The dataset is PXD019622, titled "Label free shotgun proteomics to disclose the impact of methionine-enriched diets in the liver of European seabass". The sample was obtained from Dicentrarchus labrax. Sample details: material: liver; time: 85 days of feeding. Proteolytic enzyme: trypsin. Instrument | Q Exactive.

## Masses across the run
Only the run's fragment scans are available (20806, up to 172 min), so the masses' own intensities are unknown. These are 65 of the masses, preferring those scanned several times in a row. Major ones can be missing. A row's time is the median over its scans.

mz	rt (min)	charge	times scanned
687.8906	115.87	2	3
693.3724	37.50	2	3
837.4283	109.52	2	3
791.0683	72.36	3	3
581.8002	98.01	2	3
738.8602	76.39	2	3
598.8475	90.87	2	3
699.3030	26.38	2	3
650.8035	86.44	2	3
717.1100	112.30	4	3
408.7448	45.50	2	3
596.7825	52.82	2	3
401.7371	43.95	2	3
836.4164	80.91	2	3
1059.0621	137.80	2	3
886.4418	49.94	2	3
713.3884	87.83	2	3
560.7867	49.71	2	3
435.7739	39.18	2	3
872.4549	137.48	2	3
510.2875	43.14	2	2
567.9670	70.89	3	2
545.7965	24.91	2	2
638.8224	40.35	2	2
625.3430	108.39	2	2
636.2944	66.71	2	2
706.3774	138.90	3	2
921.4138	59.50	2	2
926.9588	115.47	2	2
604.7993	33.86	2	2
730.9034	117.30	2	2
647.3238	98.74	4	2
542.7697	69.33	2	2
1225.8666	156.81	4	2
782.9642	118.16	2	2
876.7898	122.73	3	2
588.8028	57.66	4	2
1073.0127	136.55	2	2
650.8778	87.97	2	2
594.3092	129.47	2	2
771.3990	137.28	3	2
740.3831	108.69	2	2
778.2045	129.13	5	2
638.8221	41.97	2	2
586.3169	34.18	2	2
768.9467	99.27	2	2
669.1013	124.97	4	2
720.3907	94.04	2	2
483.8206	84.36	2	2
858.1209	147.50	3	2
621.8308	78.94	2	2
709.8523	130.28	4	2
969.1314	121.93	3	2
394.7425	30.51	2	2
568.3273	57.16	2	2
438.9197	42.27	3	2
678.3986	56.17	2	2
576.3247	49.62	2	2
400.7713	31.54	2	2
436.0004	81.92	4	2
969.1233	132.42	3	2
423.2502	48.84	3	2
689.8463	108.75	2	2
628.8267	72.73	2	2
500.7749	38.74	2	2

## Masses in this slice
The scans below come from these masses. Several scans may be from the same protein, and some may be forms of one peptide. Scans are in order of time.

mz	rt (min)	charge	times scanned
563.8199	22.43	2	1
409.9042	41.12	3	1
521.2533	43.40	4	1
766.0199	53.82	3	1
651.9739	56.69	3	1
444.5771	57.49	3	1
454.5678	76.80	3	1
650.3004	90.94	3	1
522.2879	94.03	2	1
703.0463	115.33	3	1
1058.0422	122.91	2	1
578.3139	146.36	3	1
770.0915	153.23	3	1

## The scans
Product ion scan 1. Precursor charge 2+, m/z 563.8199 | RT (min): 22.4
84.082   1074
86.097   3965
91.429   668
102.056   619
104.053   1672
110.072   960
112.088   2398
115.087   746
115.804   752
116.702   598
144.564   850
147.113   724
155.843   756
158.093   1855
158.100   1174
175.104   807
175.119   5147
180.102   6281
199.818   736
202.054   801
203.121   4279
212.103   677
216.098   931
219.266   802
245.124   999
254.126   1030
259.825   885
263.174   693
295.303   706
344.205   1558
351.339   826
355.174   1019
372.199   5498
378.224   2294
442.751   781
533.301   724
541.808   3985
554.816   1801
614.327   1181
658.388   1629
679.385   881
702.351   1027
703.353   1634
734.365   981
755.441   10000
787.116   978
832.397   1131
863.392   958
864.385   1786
What each peak is:
| m/z | ion |
|---|---|
| 755.441 | y7 |
| 372.199 | b3 |
| 175.119 | y1 |
| 86.097 | Imm-L/I |
| 112.088 | Imm-R-NH3 |
| 378.224 | y7++ |
| 158.093 | y1-NH3 |
| 554.816 | p-H2O++ |
| 658.388 | y6 |
| 344.205 | a3 |
| 355.174 | b3-NH3 |
| 245.124 | y2-NH3 |
| 216.098 | b2 |
| 679.385 | b6 |
Peptide candidates:
1. TNRPPISVSR	99%
Source protein: Ribosomal protein L18 (rpl18, A0A8C4E2J4)

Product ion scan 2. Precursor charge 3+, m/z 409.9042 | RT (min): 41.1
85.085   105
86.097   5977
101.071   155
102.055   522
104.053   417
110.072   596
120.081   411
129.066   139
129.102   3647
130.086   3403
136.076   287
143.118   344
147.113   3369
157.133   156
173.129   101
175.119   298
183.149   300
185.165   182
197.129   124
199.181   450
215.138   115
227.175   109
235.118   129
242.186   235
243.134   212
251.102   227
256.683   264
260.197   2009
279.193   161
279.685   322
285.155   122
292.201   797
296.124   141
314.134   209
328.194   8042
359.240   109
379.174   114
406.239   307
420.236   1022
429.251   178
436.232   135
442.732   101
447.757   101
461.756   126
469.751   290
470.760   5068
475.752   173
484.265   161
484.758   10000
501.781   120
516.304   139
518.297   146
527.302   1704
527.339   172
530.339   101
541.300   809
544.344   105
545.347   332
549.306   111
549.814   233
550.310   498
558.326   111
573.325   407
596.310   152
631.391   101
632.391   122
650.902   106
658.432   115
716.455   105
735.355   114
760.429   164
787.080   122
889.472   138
What each peak is: none made
Peptide candidates: not identified

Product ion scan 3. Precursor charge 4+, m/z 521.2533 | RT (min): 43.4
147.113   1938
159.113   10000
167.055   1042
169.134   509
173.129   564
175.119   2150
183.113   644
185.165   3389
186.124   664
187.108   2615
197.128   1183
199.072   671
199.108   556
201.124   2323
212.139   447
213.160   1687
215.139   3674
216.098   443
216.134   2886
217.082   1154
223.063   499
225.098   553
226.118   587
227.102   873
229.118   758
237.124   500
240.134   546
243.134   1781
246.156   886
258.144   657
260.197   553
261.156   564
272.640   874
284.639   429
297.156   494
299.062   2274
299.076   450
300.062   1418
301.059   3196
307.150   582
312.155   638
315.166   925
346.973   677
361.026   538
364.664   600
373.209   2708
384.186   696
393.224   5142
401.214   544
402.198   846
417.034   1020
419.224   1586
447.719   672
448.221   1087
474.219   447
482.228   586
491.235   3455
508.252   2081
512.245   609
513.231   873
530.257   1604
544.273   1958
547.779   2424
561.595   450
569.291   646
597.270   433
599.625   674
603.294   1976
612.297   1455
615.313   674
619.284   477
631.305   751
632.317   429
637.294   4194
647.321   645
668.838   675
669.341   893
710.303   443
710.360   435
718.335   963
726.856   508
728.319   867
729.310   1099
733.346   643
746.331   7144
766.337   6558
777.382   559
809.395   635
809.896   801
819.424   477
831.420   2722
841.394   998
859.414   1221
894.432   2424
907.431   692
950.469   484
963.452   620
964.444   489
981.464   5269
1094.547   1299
What each peak is:
| m/z | ion |
|---|---|
| 746.331 | b7 |
| 766.337 | y6 |
| 981.464 | y8 |
| 393.224 | y3 |
| 637.294 | y5 |
| 215.139 | internal IE-CO |
| 491.235 | y8++ |
| 216.134 | internal SK |
| 831.420 | a8 |
| 547.779 | y9++ |
| 894.432 | y7 |
| 201.124 | internal IS |
| 175.119 | y1 |
| 508.252 | y4 |
| 603.294 | y10-H2O++ |
| 243.134 | internal IE |
| 530.257 | b5 |
| 612.297 | y10++ |
| 1094.547 | y9 |
| 859.414 | b8 |
| 217.082 | internal ES |
| 729.310 | b7-NH3 |
| 718.335 | a7 |
| 315.166 | b3 |
| 669.341 | y11++ M+1 |
| 246.156 | y2 |
| 513.231 | b5-NH3 |
| 728.319 | b7-H2O |
| 402.198 | b4 |
| 229.118 | internal DI |
| 631.305 | b6 |
| 384.186 | b4-H2O |
| 668.838 | y11++ |
| 447.719 | y7++ |
| 199.072 | internal ES-H2O |
| 186.124 | b2 |
| 258.144 | internal KE |
| 183.113 | internal IS-H2O |
| 963.452 | y8-H2O |
| 512.245 | b5-H2O |
| 364.664 | b7-H2O++ |
| 482.228 | y8-H2O++ |
| 307.150 | b6-H2O++ |
| 173.129 | internal IS-CO |
| 240.134 | internal KE-H2O |
| 297.156 | b3-H2O |
| 964.444 | y8-NH3 |
| 619.284 | y5-H2O |
| 474.219 | internal SKEE |
| 216.098 | internal SQ |
Peptide candidates:
1. KGESQTDIEISKEEDFAR	99%
Source protein: T-complex protein 1 subunit gamma (cct3, A0A8P4GF24)

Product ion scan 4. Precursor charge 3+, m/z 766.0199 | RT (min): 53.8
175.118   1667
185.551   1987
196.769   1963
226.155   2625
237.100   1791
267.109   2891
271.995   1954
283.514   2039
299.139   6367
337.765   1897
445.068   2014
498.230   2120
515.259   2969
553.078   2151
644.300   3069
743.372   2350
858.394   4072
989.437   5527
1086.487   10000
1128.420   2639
What each peak is:
| m/z | ion |
|---|---|
| 1086.487 | y9 |
| 299.139 | a2 |
| 989.437 | y8 |
| 858.394 | y7 |
| 644.300 | y5 |
| 515.259 | y4 |
| 226.155 | internal PK |
| 743.372 | y6 |
| 498.230 | y4-NH3 |
| 175.118 | y1 |
Peptide candidates:
1. YYPKPTETTEPMDVENPER	90%
Source protein: Signal transducer and activator of transcription (stat1a, A0A8C4GH99)

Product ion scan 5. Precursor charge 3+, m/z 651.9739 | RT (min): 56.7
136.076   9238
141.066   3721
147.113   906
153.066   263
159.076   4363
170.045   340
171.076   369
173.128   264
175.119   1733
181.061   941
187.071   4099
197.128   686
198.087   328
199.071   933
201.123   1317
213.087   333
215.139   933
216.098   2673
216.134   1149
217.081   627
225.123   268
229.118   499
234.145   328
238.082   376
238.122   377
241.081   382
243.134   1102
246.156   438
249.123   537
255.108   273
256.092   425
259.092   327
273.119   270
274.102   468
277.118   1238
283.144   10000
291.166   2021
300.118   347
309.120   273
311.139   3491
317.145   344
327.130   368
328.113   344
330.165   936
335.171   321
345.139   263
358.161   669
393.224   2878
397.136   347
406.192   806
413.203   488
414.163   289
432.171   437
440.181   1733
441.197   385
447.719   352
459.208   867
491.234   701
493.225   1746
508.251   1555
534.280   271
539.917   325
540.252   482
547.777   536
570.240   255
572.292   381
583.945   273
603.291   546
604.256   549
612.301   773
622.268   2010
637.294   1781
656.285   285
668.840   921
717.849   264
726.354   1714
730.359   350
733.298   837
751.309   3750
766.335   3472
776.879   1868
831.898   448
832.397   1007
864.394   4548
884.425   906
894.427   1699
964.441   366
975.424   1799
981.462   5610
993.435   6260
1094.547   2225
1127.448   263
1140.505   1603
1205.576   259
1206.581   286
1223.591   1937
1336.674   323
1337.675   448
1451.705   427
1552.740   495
Against scan 3, the neutral mass is about 128.08 Da lighter. Shared peaks include that scan's y7, y7++, y8, y8++, y9, y9++, y10++ and y11++.
What each peak is:
| m/z | ion |
|---|---|
| 981.462 | y8 |
| 159.076 | a2 |
| 187.071 | b2 |
| 766.335 | y6 |
| 393.224 | y3 |
| 1094.547 | y9 |
| 1223.591 | y10 |
| 776.879 | y13++ |
| 637.294 | y5 |
| 175.119 | y1 |
| 726.354 | y12++ |
| 894.427 | y7 |
| 508.251 | y4 |
| 832.397 | y14-NH3++ |
| 330.165 | internal TDI |
| 668.840 | y11++ |
| 884.425 | y15++ |
| 459.208 | internal TDIE |
| 612.301 | y10++ |
| 491.234 | y8++ |
| 358.161 | internal DIE |
| 603.291 | y10-H2O++ |
| 547.777 | y9++ |
| 1552.740 | y13 |
| 274.102 | b3 |
| 1337.675 | y11 M+1 |
| 831.898 | y14-H2O++ |
| 246.156 | y2 |
| 432.171 | internal SQTD |
| 1451.705 | y12 |
| 256.092 | b3-H2O |
| 327.130 | internal ESQ-H2O |
| 964.441 | y8-NH3 |
| 447.719 | y7++ |
| 317.145 | internal SQT |
| 1336.674 | y11 |
| 1206.581 | y10-H2O M+1 |
| 345.139 | internal ESQ |
| 1205.576 | y10-H2O |
Peptide candidates:
1. GESQTDIEISKEEDFAR	99%
Source protein: T-complex protein 1 subunit gamma (cct3, A0A8P4GF24)

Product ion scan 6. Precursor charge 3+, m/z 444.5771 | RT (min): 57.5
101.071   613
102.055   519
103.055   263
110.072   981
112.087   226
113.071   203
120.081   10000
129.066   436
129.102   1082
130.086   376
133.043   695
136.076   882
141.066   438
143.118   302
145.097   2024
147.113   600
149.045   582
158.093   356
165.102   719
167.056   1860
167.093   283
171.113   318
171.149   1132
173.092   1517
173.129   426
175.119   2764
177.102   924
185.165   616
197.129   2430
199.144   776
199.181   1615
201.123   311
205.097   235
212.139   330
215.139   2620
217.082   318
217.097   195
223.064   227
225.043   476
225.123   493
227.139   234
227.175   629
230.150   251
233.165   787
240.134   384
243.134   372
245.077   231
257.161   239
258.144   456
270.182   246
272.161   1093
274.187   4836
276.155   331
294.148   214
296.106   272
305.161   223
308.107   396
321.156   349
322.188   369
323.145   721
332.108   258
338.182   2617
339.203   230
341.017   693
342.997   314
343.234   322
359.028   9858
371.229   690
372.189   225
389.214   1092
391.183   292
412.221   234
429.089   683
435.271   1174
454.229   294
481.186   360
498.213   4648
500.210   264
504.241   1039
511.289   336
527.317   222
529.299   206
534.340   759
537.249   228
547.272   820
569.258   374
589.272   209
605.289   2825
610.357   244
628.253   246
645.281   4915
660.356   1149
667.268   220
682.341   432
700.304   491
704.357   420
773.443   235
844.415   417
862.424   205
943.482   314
What each peak is:
| m/z | ion |
|---|---|
| 274.187 | y2 |
| 605.289 | y5 |
| 175.119 | y1 |
| 145.097 | a2 |
| 173.092 | b2 |
| 272.161 | b3 |
| 389.214 | y3 |
| 504.241 | y4 |
| 371.229 | b4 |
| 258.144 | internal VGT |
| 704.357 | y6 |
| 844.415 | y8-H2O |
| 240.134 | internal VGT-H2O |
| 158.093 | y1-NH3 |
| 343.234 | a4 |
| 943.482 | y9-H2O |
| 332.108 | internal TDD |
| 270.182 | internal AVV |
| 610.357 | b7-H2O |
| 257.161 | y2-NH3 |
| 112.087 | Imm-R-NH3 |
| 372.189 | y3-NH3 |
| 527.317 | b6 |
| 862.424 | y8 |
Peptide candidates:
1. TAVVVGTVTDDVR	99%
Source protein: Ribosomal protein L18 (rpl18, A0A8C4E2J4)
Probably mixed in: LLIGVDEK [z=2] - y1 147.113, b2 227.175, y2 276.155, y3 391.183, y5 547.272, y6 660.356, y7 773.443

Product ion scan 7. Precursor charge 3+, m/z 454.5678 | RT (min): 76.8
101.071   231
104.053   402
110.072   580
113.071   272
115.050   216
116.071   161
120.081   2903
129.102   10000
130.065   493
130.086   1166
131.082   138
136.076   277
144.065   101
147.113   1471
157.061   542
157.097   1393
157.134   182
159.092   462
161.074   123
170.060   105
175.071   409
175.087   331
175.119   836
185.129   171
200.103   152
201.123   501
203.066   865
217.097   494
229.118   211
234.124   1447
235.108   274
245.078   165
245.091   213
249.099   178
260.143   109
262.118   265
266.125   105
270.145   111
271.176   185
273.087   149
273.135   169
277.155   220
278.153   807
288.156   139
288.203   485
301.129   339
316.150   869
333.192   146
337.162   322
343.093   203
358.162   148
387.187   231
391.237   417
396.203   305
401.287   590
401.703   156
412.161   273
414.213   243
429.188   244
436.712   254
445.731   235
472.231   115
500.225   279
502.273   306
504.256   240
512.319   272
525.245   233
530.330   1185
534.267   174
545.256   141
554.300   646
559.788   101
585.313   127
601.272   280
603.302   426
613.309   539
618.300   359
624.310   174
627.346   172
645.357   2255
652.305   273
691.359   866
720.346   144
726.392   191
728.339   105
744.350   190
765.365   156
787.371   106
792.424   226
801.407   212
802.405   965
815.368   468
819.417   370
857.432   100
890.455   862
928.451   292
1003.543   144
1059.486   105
What each peak is:
| m/z | ion |
|---|---|
| 129.102 | a2 |
| 147.113 | y1 |
| 157.097 | b2 |
| 130.086 | y1-NH3 |
| 316.150 | internal SDL |
| 691.359 | y5 |
| 203.066 | internal SD |
| 890.455 | y7 |
| 278.153 | y2 |
| 554.300 | y4 |
| 110.072 | Imm-H |
| 201.123 | internal DL-CO |
| 603.302 | y10++ |
| 391.237 | y3 |
| 175.071 | internal SD-CO |
| 104.053 | Imm-M |
| 819.417 | y6 |
| 301.129 | internal HY |
| 337.162 | internal AQH |
| 502.273 | y8++ |
| 500.225 | internal AQHY |
| 136.076 | Imm-Y |
| 429.188 | internal QHY |
| 414.213 | internal HYL |
| 445.731 | y7++ |
| 101.071 | Imm-Q |
| 387.187 | internal SDLA |
| 277.155 | internal YL |
| 229.118 | internal DL |
| 157.134 | internal LA-CO |
| 185.129 | internal LA |
| 273.135 | internal HY-CO |
| 401.703 | y6-NH3++ |
| 200.103 | internal AQ |
| 1003.543 | y8 |
| 545.256 | internal HYLM |
| 260.143 | y2-H2O |
| 266.125 | internal QH |
| 559.788 | y9++ |
Peptide candidates:
1. GVSDLAQHYLMK	99%
Source protein: T-complex protein 1 subunit gamma (cct3, A0A8P4GF24)
Probably mixed in: NFDEILR [z=2] - y1 175.119, b2 262.118, y2 288.203, y3 401.287, y4 530.330, y5 645.357, y6 792.424

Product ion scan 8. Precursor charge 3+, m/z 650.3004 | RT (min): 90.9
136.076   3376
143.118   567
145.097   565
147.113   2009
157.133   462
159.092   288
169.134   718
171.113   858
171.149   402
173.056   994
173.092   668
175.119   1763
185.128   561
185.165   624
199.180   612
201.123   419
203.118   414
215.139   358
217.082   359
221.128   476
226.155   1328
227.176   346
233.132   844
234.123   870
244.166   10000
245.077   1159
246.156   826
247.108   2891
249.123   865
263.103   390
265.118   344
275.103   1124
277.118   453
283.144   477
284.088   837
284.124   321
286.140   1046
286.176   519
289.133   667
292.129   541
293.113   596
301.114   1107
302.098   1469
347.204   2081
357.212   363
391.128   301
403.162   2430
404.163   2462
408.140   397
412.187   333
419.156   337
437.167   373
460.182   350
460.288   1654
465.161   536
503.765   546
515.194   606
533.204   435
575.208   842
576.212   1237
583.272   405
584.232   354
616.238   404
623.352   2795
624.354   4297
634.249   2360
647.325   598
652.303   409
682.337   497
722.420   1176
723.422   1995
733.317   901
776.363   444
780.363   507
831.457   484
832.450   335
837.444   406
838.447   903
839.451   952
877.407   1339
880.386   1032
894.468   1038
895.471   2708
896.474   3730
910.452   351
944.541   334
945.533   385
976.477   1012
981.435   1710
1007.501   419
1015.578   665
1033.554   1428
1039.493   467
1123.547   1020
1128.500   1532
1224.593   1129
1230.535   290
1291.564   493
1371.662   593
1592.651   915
What each peak is:
| m/z | ion |
|---|---|
| 244.166 | y2 |
| 136.076 | Imm-Y |
| 404.163 | internal C[+57.0215]KD |
| 147.113 | y1 |
| 302.098 | internal GDE |
| 877.407 | y7 |
| 226.155 | y2-H2O |
| 1224.593 | y10 |
| 286.140 | b3 |
| 1123.547 | y9 |
| 976.477 | y8 |
| 171.113 | b2 |
| 284.088 | internal GDE-H2O |
| 1371.662 | y11 |
| 143.118 | a2 |
| 465.161 | internal GDEY |
| 776.363 | y6 |
| 533.204 | internal EC[+57.0215]KD |
| 408.140 | internal DEY |
| 412.187 | internal YFT |
| 391.128 | internal TEC[+57.0215] |
Peptide candidates:
1. IGDEYFTFVTEC[+57.0215]KDPK	90%
Source protein: T-complex protein 1 subunit gamma (cct3, A0A8P4GF24)

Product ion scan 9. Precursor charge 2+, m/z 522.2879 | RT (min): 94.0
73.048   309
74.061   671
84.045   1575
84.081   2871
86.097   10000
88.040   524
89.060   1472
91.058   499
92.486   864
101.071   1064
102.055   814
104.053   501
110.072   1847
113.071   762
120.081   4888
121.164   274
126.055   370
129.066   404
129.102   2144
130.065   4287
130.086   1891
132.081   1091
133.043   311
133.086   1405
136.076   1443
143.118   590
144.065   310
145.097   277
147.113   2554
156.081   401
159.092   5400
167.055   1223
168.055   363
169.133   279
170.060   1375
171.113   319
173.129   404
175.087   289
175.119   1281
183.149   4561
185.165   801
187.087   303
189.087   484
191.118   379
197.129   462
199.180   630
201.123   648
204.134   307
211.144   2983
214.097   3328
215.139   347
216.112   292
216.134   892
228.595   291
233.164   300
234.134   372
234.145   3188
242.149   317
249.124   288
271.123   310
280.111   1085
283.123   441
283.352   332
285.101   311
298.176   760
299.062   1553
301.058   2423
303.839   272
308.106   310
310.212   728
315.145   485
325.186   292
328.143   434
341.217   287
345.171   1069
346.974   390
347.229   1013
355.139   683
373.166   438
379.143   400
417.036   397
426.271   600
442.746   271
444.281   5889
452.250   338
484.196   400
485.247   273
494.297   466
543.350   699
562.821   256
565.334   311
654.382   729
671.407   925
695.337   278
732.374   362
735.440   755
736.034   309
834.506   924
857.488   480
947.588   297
What each peak is:
| m/z | ion |
|---|---|
| 86.097 | Imm-L/I |
| 444.281 | y4 |
| 159.092 | Imm-W |
| 234.145 | y2 |
| 84.081 | Imm-K-NH3 |
| 147.113 | y1 |
| 129.102 | y1-H2O |
| 130.086 | y1-NH3 |
| 84.045 | Imm-Q-NH3 |
| 345.171 | a2 |
| 101.071 | Imm-Q |
| 347.229 | y3 |
| 671.407 | y6 |
| 216.134 | y2-H2O |
| 298.176 | internal PLS |
| 654.382 | y6-NH3 |
| 310.212 | internal VPL |
| 543.350 | y5 |
| 426.271 | y4-H2O |
| 857.488 | y7 |
| 373.166 | b2 |
| 484.196 | b3-NH3 |
| 325.186 | internal QVP |
Peptide candidates:
1. WWQVPLSK	99%
Source protein: Large ribosomal subunit protein bL9m (mrpl9, A0A8P4GTJ6)

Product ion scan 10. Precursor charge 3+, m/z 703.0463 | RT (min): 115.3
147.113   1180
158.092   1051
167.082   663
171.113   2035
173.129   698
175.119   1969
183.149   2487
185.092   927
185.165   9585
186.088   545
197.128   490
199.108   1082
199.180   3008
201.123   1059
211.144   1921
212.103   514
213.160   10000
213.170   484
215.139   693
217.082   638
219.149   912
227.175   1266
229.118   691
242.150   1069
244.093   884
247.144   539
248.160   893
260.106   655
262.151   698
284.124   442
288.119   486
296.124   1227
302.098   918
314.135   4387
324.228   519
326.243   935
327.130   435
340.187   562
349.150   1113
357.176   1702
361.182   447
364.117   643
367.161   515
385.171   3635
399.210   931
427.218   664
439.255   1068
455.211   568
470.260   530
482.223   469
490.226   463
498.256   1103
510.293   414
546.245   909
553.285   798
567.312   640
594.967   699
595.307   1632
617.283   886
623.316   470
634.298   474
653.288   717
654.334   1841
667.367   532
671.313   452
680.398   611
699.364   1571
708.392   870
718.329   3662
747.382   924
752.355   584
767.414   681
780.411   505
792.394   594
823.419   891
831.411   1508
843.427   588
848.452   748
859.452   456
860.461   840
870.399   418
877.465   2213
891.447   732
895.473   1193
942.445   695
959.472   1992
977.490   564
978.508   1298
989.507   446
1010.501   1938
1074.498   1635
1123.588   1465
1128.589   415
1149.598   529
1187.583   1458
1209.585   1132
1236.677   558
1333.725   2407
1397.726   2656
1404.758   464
What each peak is:
| m/z | ion |
|---|---|
| 213.160 | b2 |
| 185.165 | a2 |
| 314.135 | internal PTD |
| 718.329 | y6 |
| 385.171 | internal PTDA |
| 1397.726 | y12 |
| 1333.725 | y12-CH4SO |
| 959.472 | y8 |
| 175.119 | y1 |
| 1010.501 | y9-CH4SO |
| 654.334 | y6-CH4SO |
| 357.176 | internal LDQ |
| 1074.498 | y9 |
| 595.307 | internal PTDAPI |
| 699.364 | y12++ |
| 831.411 | y7 |
| 1123.588 | y10-CH4SO |
| 1187.583 | y10 |
| 296.124 | internal PTD-H2O |
| 895.473 | y8-CH4SO |
| 439.255 | internal PILD |
| 158.092 | y1-NH3 |
| 326.243 | b3 |
| 399.210 | y3 |
| 546.245 | y4 |
| 617.283 | y5 |
| 553.285 | y5-CH4SO |
| 891.447 | y16++ |
| 262.151 | y2 |
| 942.445 | y8-NH3 |
| 767.414 | y7-CH4SO |
| 427.218 | internal LPTD |
| 567.312 | internal PILDQ |
| 680.398 | internal PILDQI |
| 792.394 | y14++ |
| 1236.677 | y11-CH4SO |
| 667.367 | y12-CH4SO++ |
| 470.260 | internal ILDQ |
| 324.228 | internal PIL |
| 288.119 | internal TDA |
| 482.223 | internal PTDAP |
| 1404.758 | y13-CH4SO |
| 859.452 | y16-CH4SO++ |
| 284.124 | internal DAP |
Peptide candidates:
1. IVLPTDAPILDQITAM[+15.9949]HSR	99%
Source protein: Beta-ureidopropionase (upb1, A0A8C4EA78)
Probably mixed in: NAYYGAESASITPLEDLYK [z=3] - y1 147.113, b2 186.088, b3 349.150, y6 780.411, y7 877.465, y8 978.508

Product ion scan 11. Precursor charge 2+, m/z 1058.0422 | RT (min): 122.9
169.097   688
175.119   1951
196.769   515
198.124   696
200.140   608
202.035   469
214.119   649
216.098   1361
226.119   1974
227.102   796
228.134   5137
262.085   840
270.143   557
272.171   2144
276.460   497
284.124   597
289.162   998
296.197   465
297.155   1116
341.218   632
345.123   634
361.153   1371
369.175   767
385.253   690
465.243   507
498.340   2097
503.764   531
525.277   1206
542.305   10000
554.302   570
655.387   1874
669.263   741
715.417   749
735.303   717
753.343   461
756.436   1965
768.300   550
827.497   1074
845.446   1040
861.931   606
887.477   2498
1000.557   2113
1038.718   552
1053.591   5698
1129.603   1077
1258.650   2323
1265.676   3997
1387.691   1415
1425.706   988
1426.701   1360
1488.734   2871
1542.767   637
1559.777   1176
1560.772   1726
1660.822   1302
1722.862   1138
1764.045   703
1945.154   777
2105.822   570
What each peak is:
| m/z | ion |
|---|---|
| 542.305 | y5 |
| 228.134 | b2 |
| 1488.734 | y13 |
| 887.477 | y8 |
| 1258.650 | y11 |
| 1000.557 | y9 |
| 756.436 | y7 |
| 175.119 | y1 |
| 655.387 | y6 |
| 1560.772 | y14 M+1 |
| 1387.691 | y12 |
| 216.098 | internal NT |
| 1660.822 | y15 |
| 525.277 | y5-NH3 |
| 1559.777 | y14 |
| 1129.603 | y10 |
| 289.162 | y2 |
| 214.119 | internal VN |
| 341.218 | b3 |
| 200.140 | a2 |
Peptide candidates:
1. LNINTATEEELMTLPGVNR	99%
Source protein: Endonuclease/exonuclease/phosphatase family domain-containing protein 1 (eepd1, A0A8C4GMF8)

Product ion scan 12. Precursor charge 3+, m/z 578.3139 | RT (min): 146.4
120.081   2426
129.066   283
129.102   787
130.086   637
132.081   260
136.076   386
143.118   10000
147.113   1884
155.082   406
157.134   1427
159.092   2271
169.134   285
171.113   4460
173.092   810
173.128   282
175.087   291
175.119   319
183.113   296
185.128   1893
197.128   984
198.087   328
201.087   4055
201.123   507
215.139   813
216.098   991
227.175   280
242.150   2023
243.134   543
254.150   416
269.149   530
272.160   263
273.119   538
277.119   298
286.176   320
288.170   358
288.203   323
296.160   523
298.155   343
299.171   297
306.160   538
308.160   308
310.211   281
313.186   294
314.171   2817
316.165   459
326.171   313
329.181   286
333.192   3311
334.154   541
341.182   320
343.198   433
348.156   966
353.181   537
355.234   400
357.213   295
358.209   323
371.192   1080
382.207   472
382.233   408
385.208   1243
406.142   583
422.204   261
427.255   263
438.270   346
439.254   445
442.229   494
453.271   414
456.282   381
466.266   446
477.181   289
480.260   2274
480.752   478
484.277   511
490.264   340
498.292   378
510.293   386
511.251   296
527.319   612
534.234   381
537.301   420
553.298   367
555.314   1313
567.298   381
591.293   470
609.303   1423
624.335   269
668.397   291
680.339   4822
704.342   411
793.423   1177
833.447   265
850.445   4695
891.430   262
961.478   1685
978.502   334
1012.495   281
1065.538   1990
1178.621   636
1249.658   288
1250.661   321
What each peak is:
| m/z | ion |
|---|---|
| 143.118 | a2 |
| 680.339 | y5 |
| 850.445 | y7 |
| 171.113 | b2 |
| 201.087 | internal AE |
| 333.192 | y2 |
| 314.171 | internal LAE |
| 120.081 | Imm-F |
| 480.260 | y3 |
| 159.092 | Imm-W |
| 242.150 | b3 |
| 1065.538 | y9 |
| 185.128 | internal LA |
| 147.113 | y1 |
| 961.478 | y8-NH3 |
| 157.134 | internal LA-CO |
| 609.303 | y4 |
| 555.314 | b6 |
| 385.208 | internal AELA |
| 793.423 | y6 |
| 371.192 | b4 |
| 216.098 | internal SQ |
| 348.156 | internal AEF |
| 215.139 | internal EL-CO |
| 173.092 | internal AE-CO |
| 129.102 | y1-H2O |
| 130.086 | y1-NH3 |
| 1178.621 | y10 |
| 527.319 | a6 |
| 243.134 | internal EL |
| 334.154 | internal FW |
| 273.119 | internal SQG |
| 306.160 | internal FW-CO |
| 353.181 | b4-H2O |
| 296.160 | internal LAE-H2O |
| 484.277 | b5 |
| 201.123 | internal LS |
| 480.752 | y8-H2O++ |
| 591.293 | y4-H2O |
| 316.165 | y2-NH3 |
| 466.266 | b5-H2O |
| 343.198 | a4 |
| 537.301 | b6-H2O |
| 254.150 | internal ALS-H2O |
| 534.234 | internal AEFW |
| 456.282 | a5 |
| 978.502 | y8 |
| 198.087 | internal SQ-H2O |
| 1250.661 | y11 M+1 |
| 277.119 | internal EF |
| 299.171 | internal QGI |
| 183.113 | internal LS-H2O |
| 668.397 | b7 |
| 1249.658 | y11 |
| 329.181 | internal LSQ |
| 173.128 | internal LS-CO |
| 427.255 | internal LAEL |
| 272.160 | internal ALS |
Peptide candidates:
1. GLAELALSQGIAEFWK	99%
Source protein: Formiminotransferase cyclodeaminase N-terminal like 1 (ftcdnl1, A0A8C4GWY9)

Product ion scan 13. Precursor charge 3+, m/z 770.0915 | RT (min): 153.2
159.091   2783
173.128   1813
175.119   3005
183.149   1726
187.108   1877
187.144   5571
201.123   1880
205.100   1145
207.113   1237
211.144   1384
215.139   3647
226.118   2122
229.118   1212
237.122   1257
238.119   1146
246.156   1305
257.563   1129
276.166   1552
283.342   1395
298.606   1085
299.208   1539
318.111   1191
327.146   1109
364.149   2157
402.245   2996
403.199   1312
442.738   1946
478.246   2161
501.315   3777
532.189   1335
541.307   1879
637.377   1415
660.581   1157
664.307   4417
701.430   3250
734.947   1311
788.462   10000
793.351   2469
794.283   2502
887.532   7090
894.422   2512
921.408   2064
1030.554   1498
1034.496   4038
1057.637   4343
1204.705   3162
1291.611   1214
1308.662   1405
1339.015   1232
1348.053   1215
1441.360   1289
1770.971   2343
What each peak is:
| m/z | ion |
|---|---|
| 788.462 | y8 |
| 887.532 | y9 |
| 1057.637 | y11 |
| 501.315 | y5 |
| 701.430 | y7 |
| 1204.705 | y12 |
| 175.119 | y1 |
| 402.245 | y4 |
| 894.422 | b9 |
| 187.108 | b2 |
| 403.199 | b4-H2O |
| 246.156 | y2 |
Peptide candidates:
1. VSSFASSIDPIFGIVSSLVGVAR	99%
Source protein: Rapunzel 2 (rpz2, A0A8P4K2A5)

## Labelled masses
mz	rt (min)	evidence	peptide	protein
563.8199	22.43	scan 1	TNRPPISVSR	rpl18
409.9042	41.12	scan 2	not assigned	-
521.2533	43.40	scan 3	KGESQTDIEISKEEDFAR	cct3
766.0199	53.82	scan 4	YYPKPTETTEPMDVENPER	stat1a
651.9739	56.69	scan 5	GESQTDIEISKEEDFAR	cct3
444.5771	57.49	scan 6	TAVVVGTVTDDVR	rpl18
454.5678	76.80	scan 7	GVSDLAQHYLMK	cct3
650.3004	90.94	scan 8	IGDEYFTFVTEC[+57.0215]KDPK	cct3
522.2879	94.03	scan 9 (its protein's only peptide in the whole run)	WWQVPLSK	mrpl9 (rests on one peptide)
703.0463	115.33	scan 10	IVLPTDAPILDQITAM[+15.9949]HSR	upb1
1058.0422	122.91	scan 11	LNINTATEEELMTLPGVNR	eepd1
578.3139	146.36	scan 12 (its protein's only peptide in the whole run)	GLAELALSQGIAEFWK	ftcdnl1 (rests on one peptide)
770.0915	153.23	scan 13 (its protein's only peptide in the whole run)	VSSFASSIDPIFGIVSSLVGVAR	rpz2 (rests on one peptide)

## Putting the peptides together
- Scans 1 and 6: 2 peptides of Ribosomal protein L18 (rpl18, A0A8C4E2J4). These scans cover residues 87-96 and 110-122 of its 219 residues.
- Scans 3, 5, 7 and 8: 4 peptides of T-complex protein 1 subunit gamma (cct3, A0A8P4GF24). These scans cover residues 248-265, 294-305 and 354-369 of its 540 residues.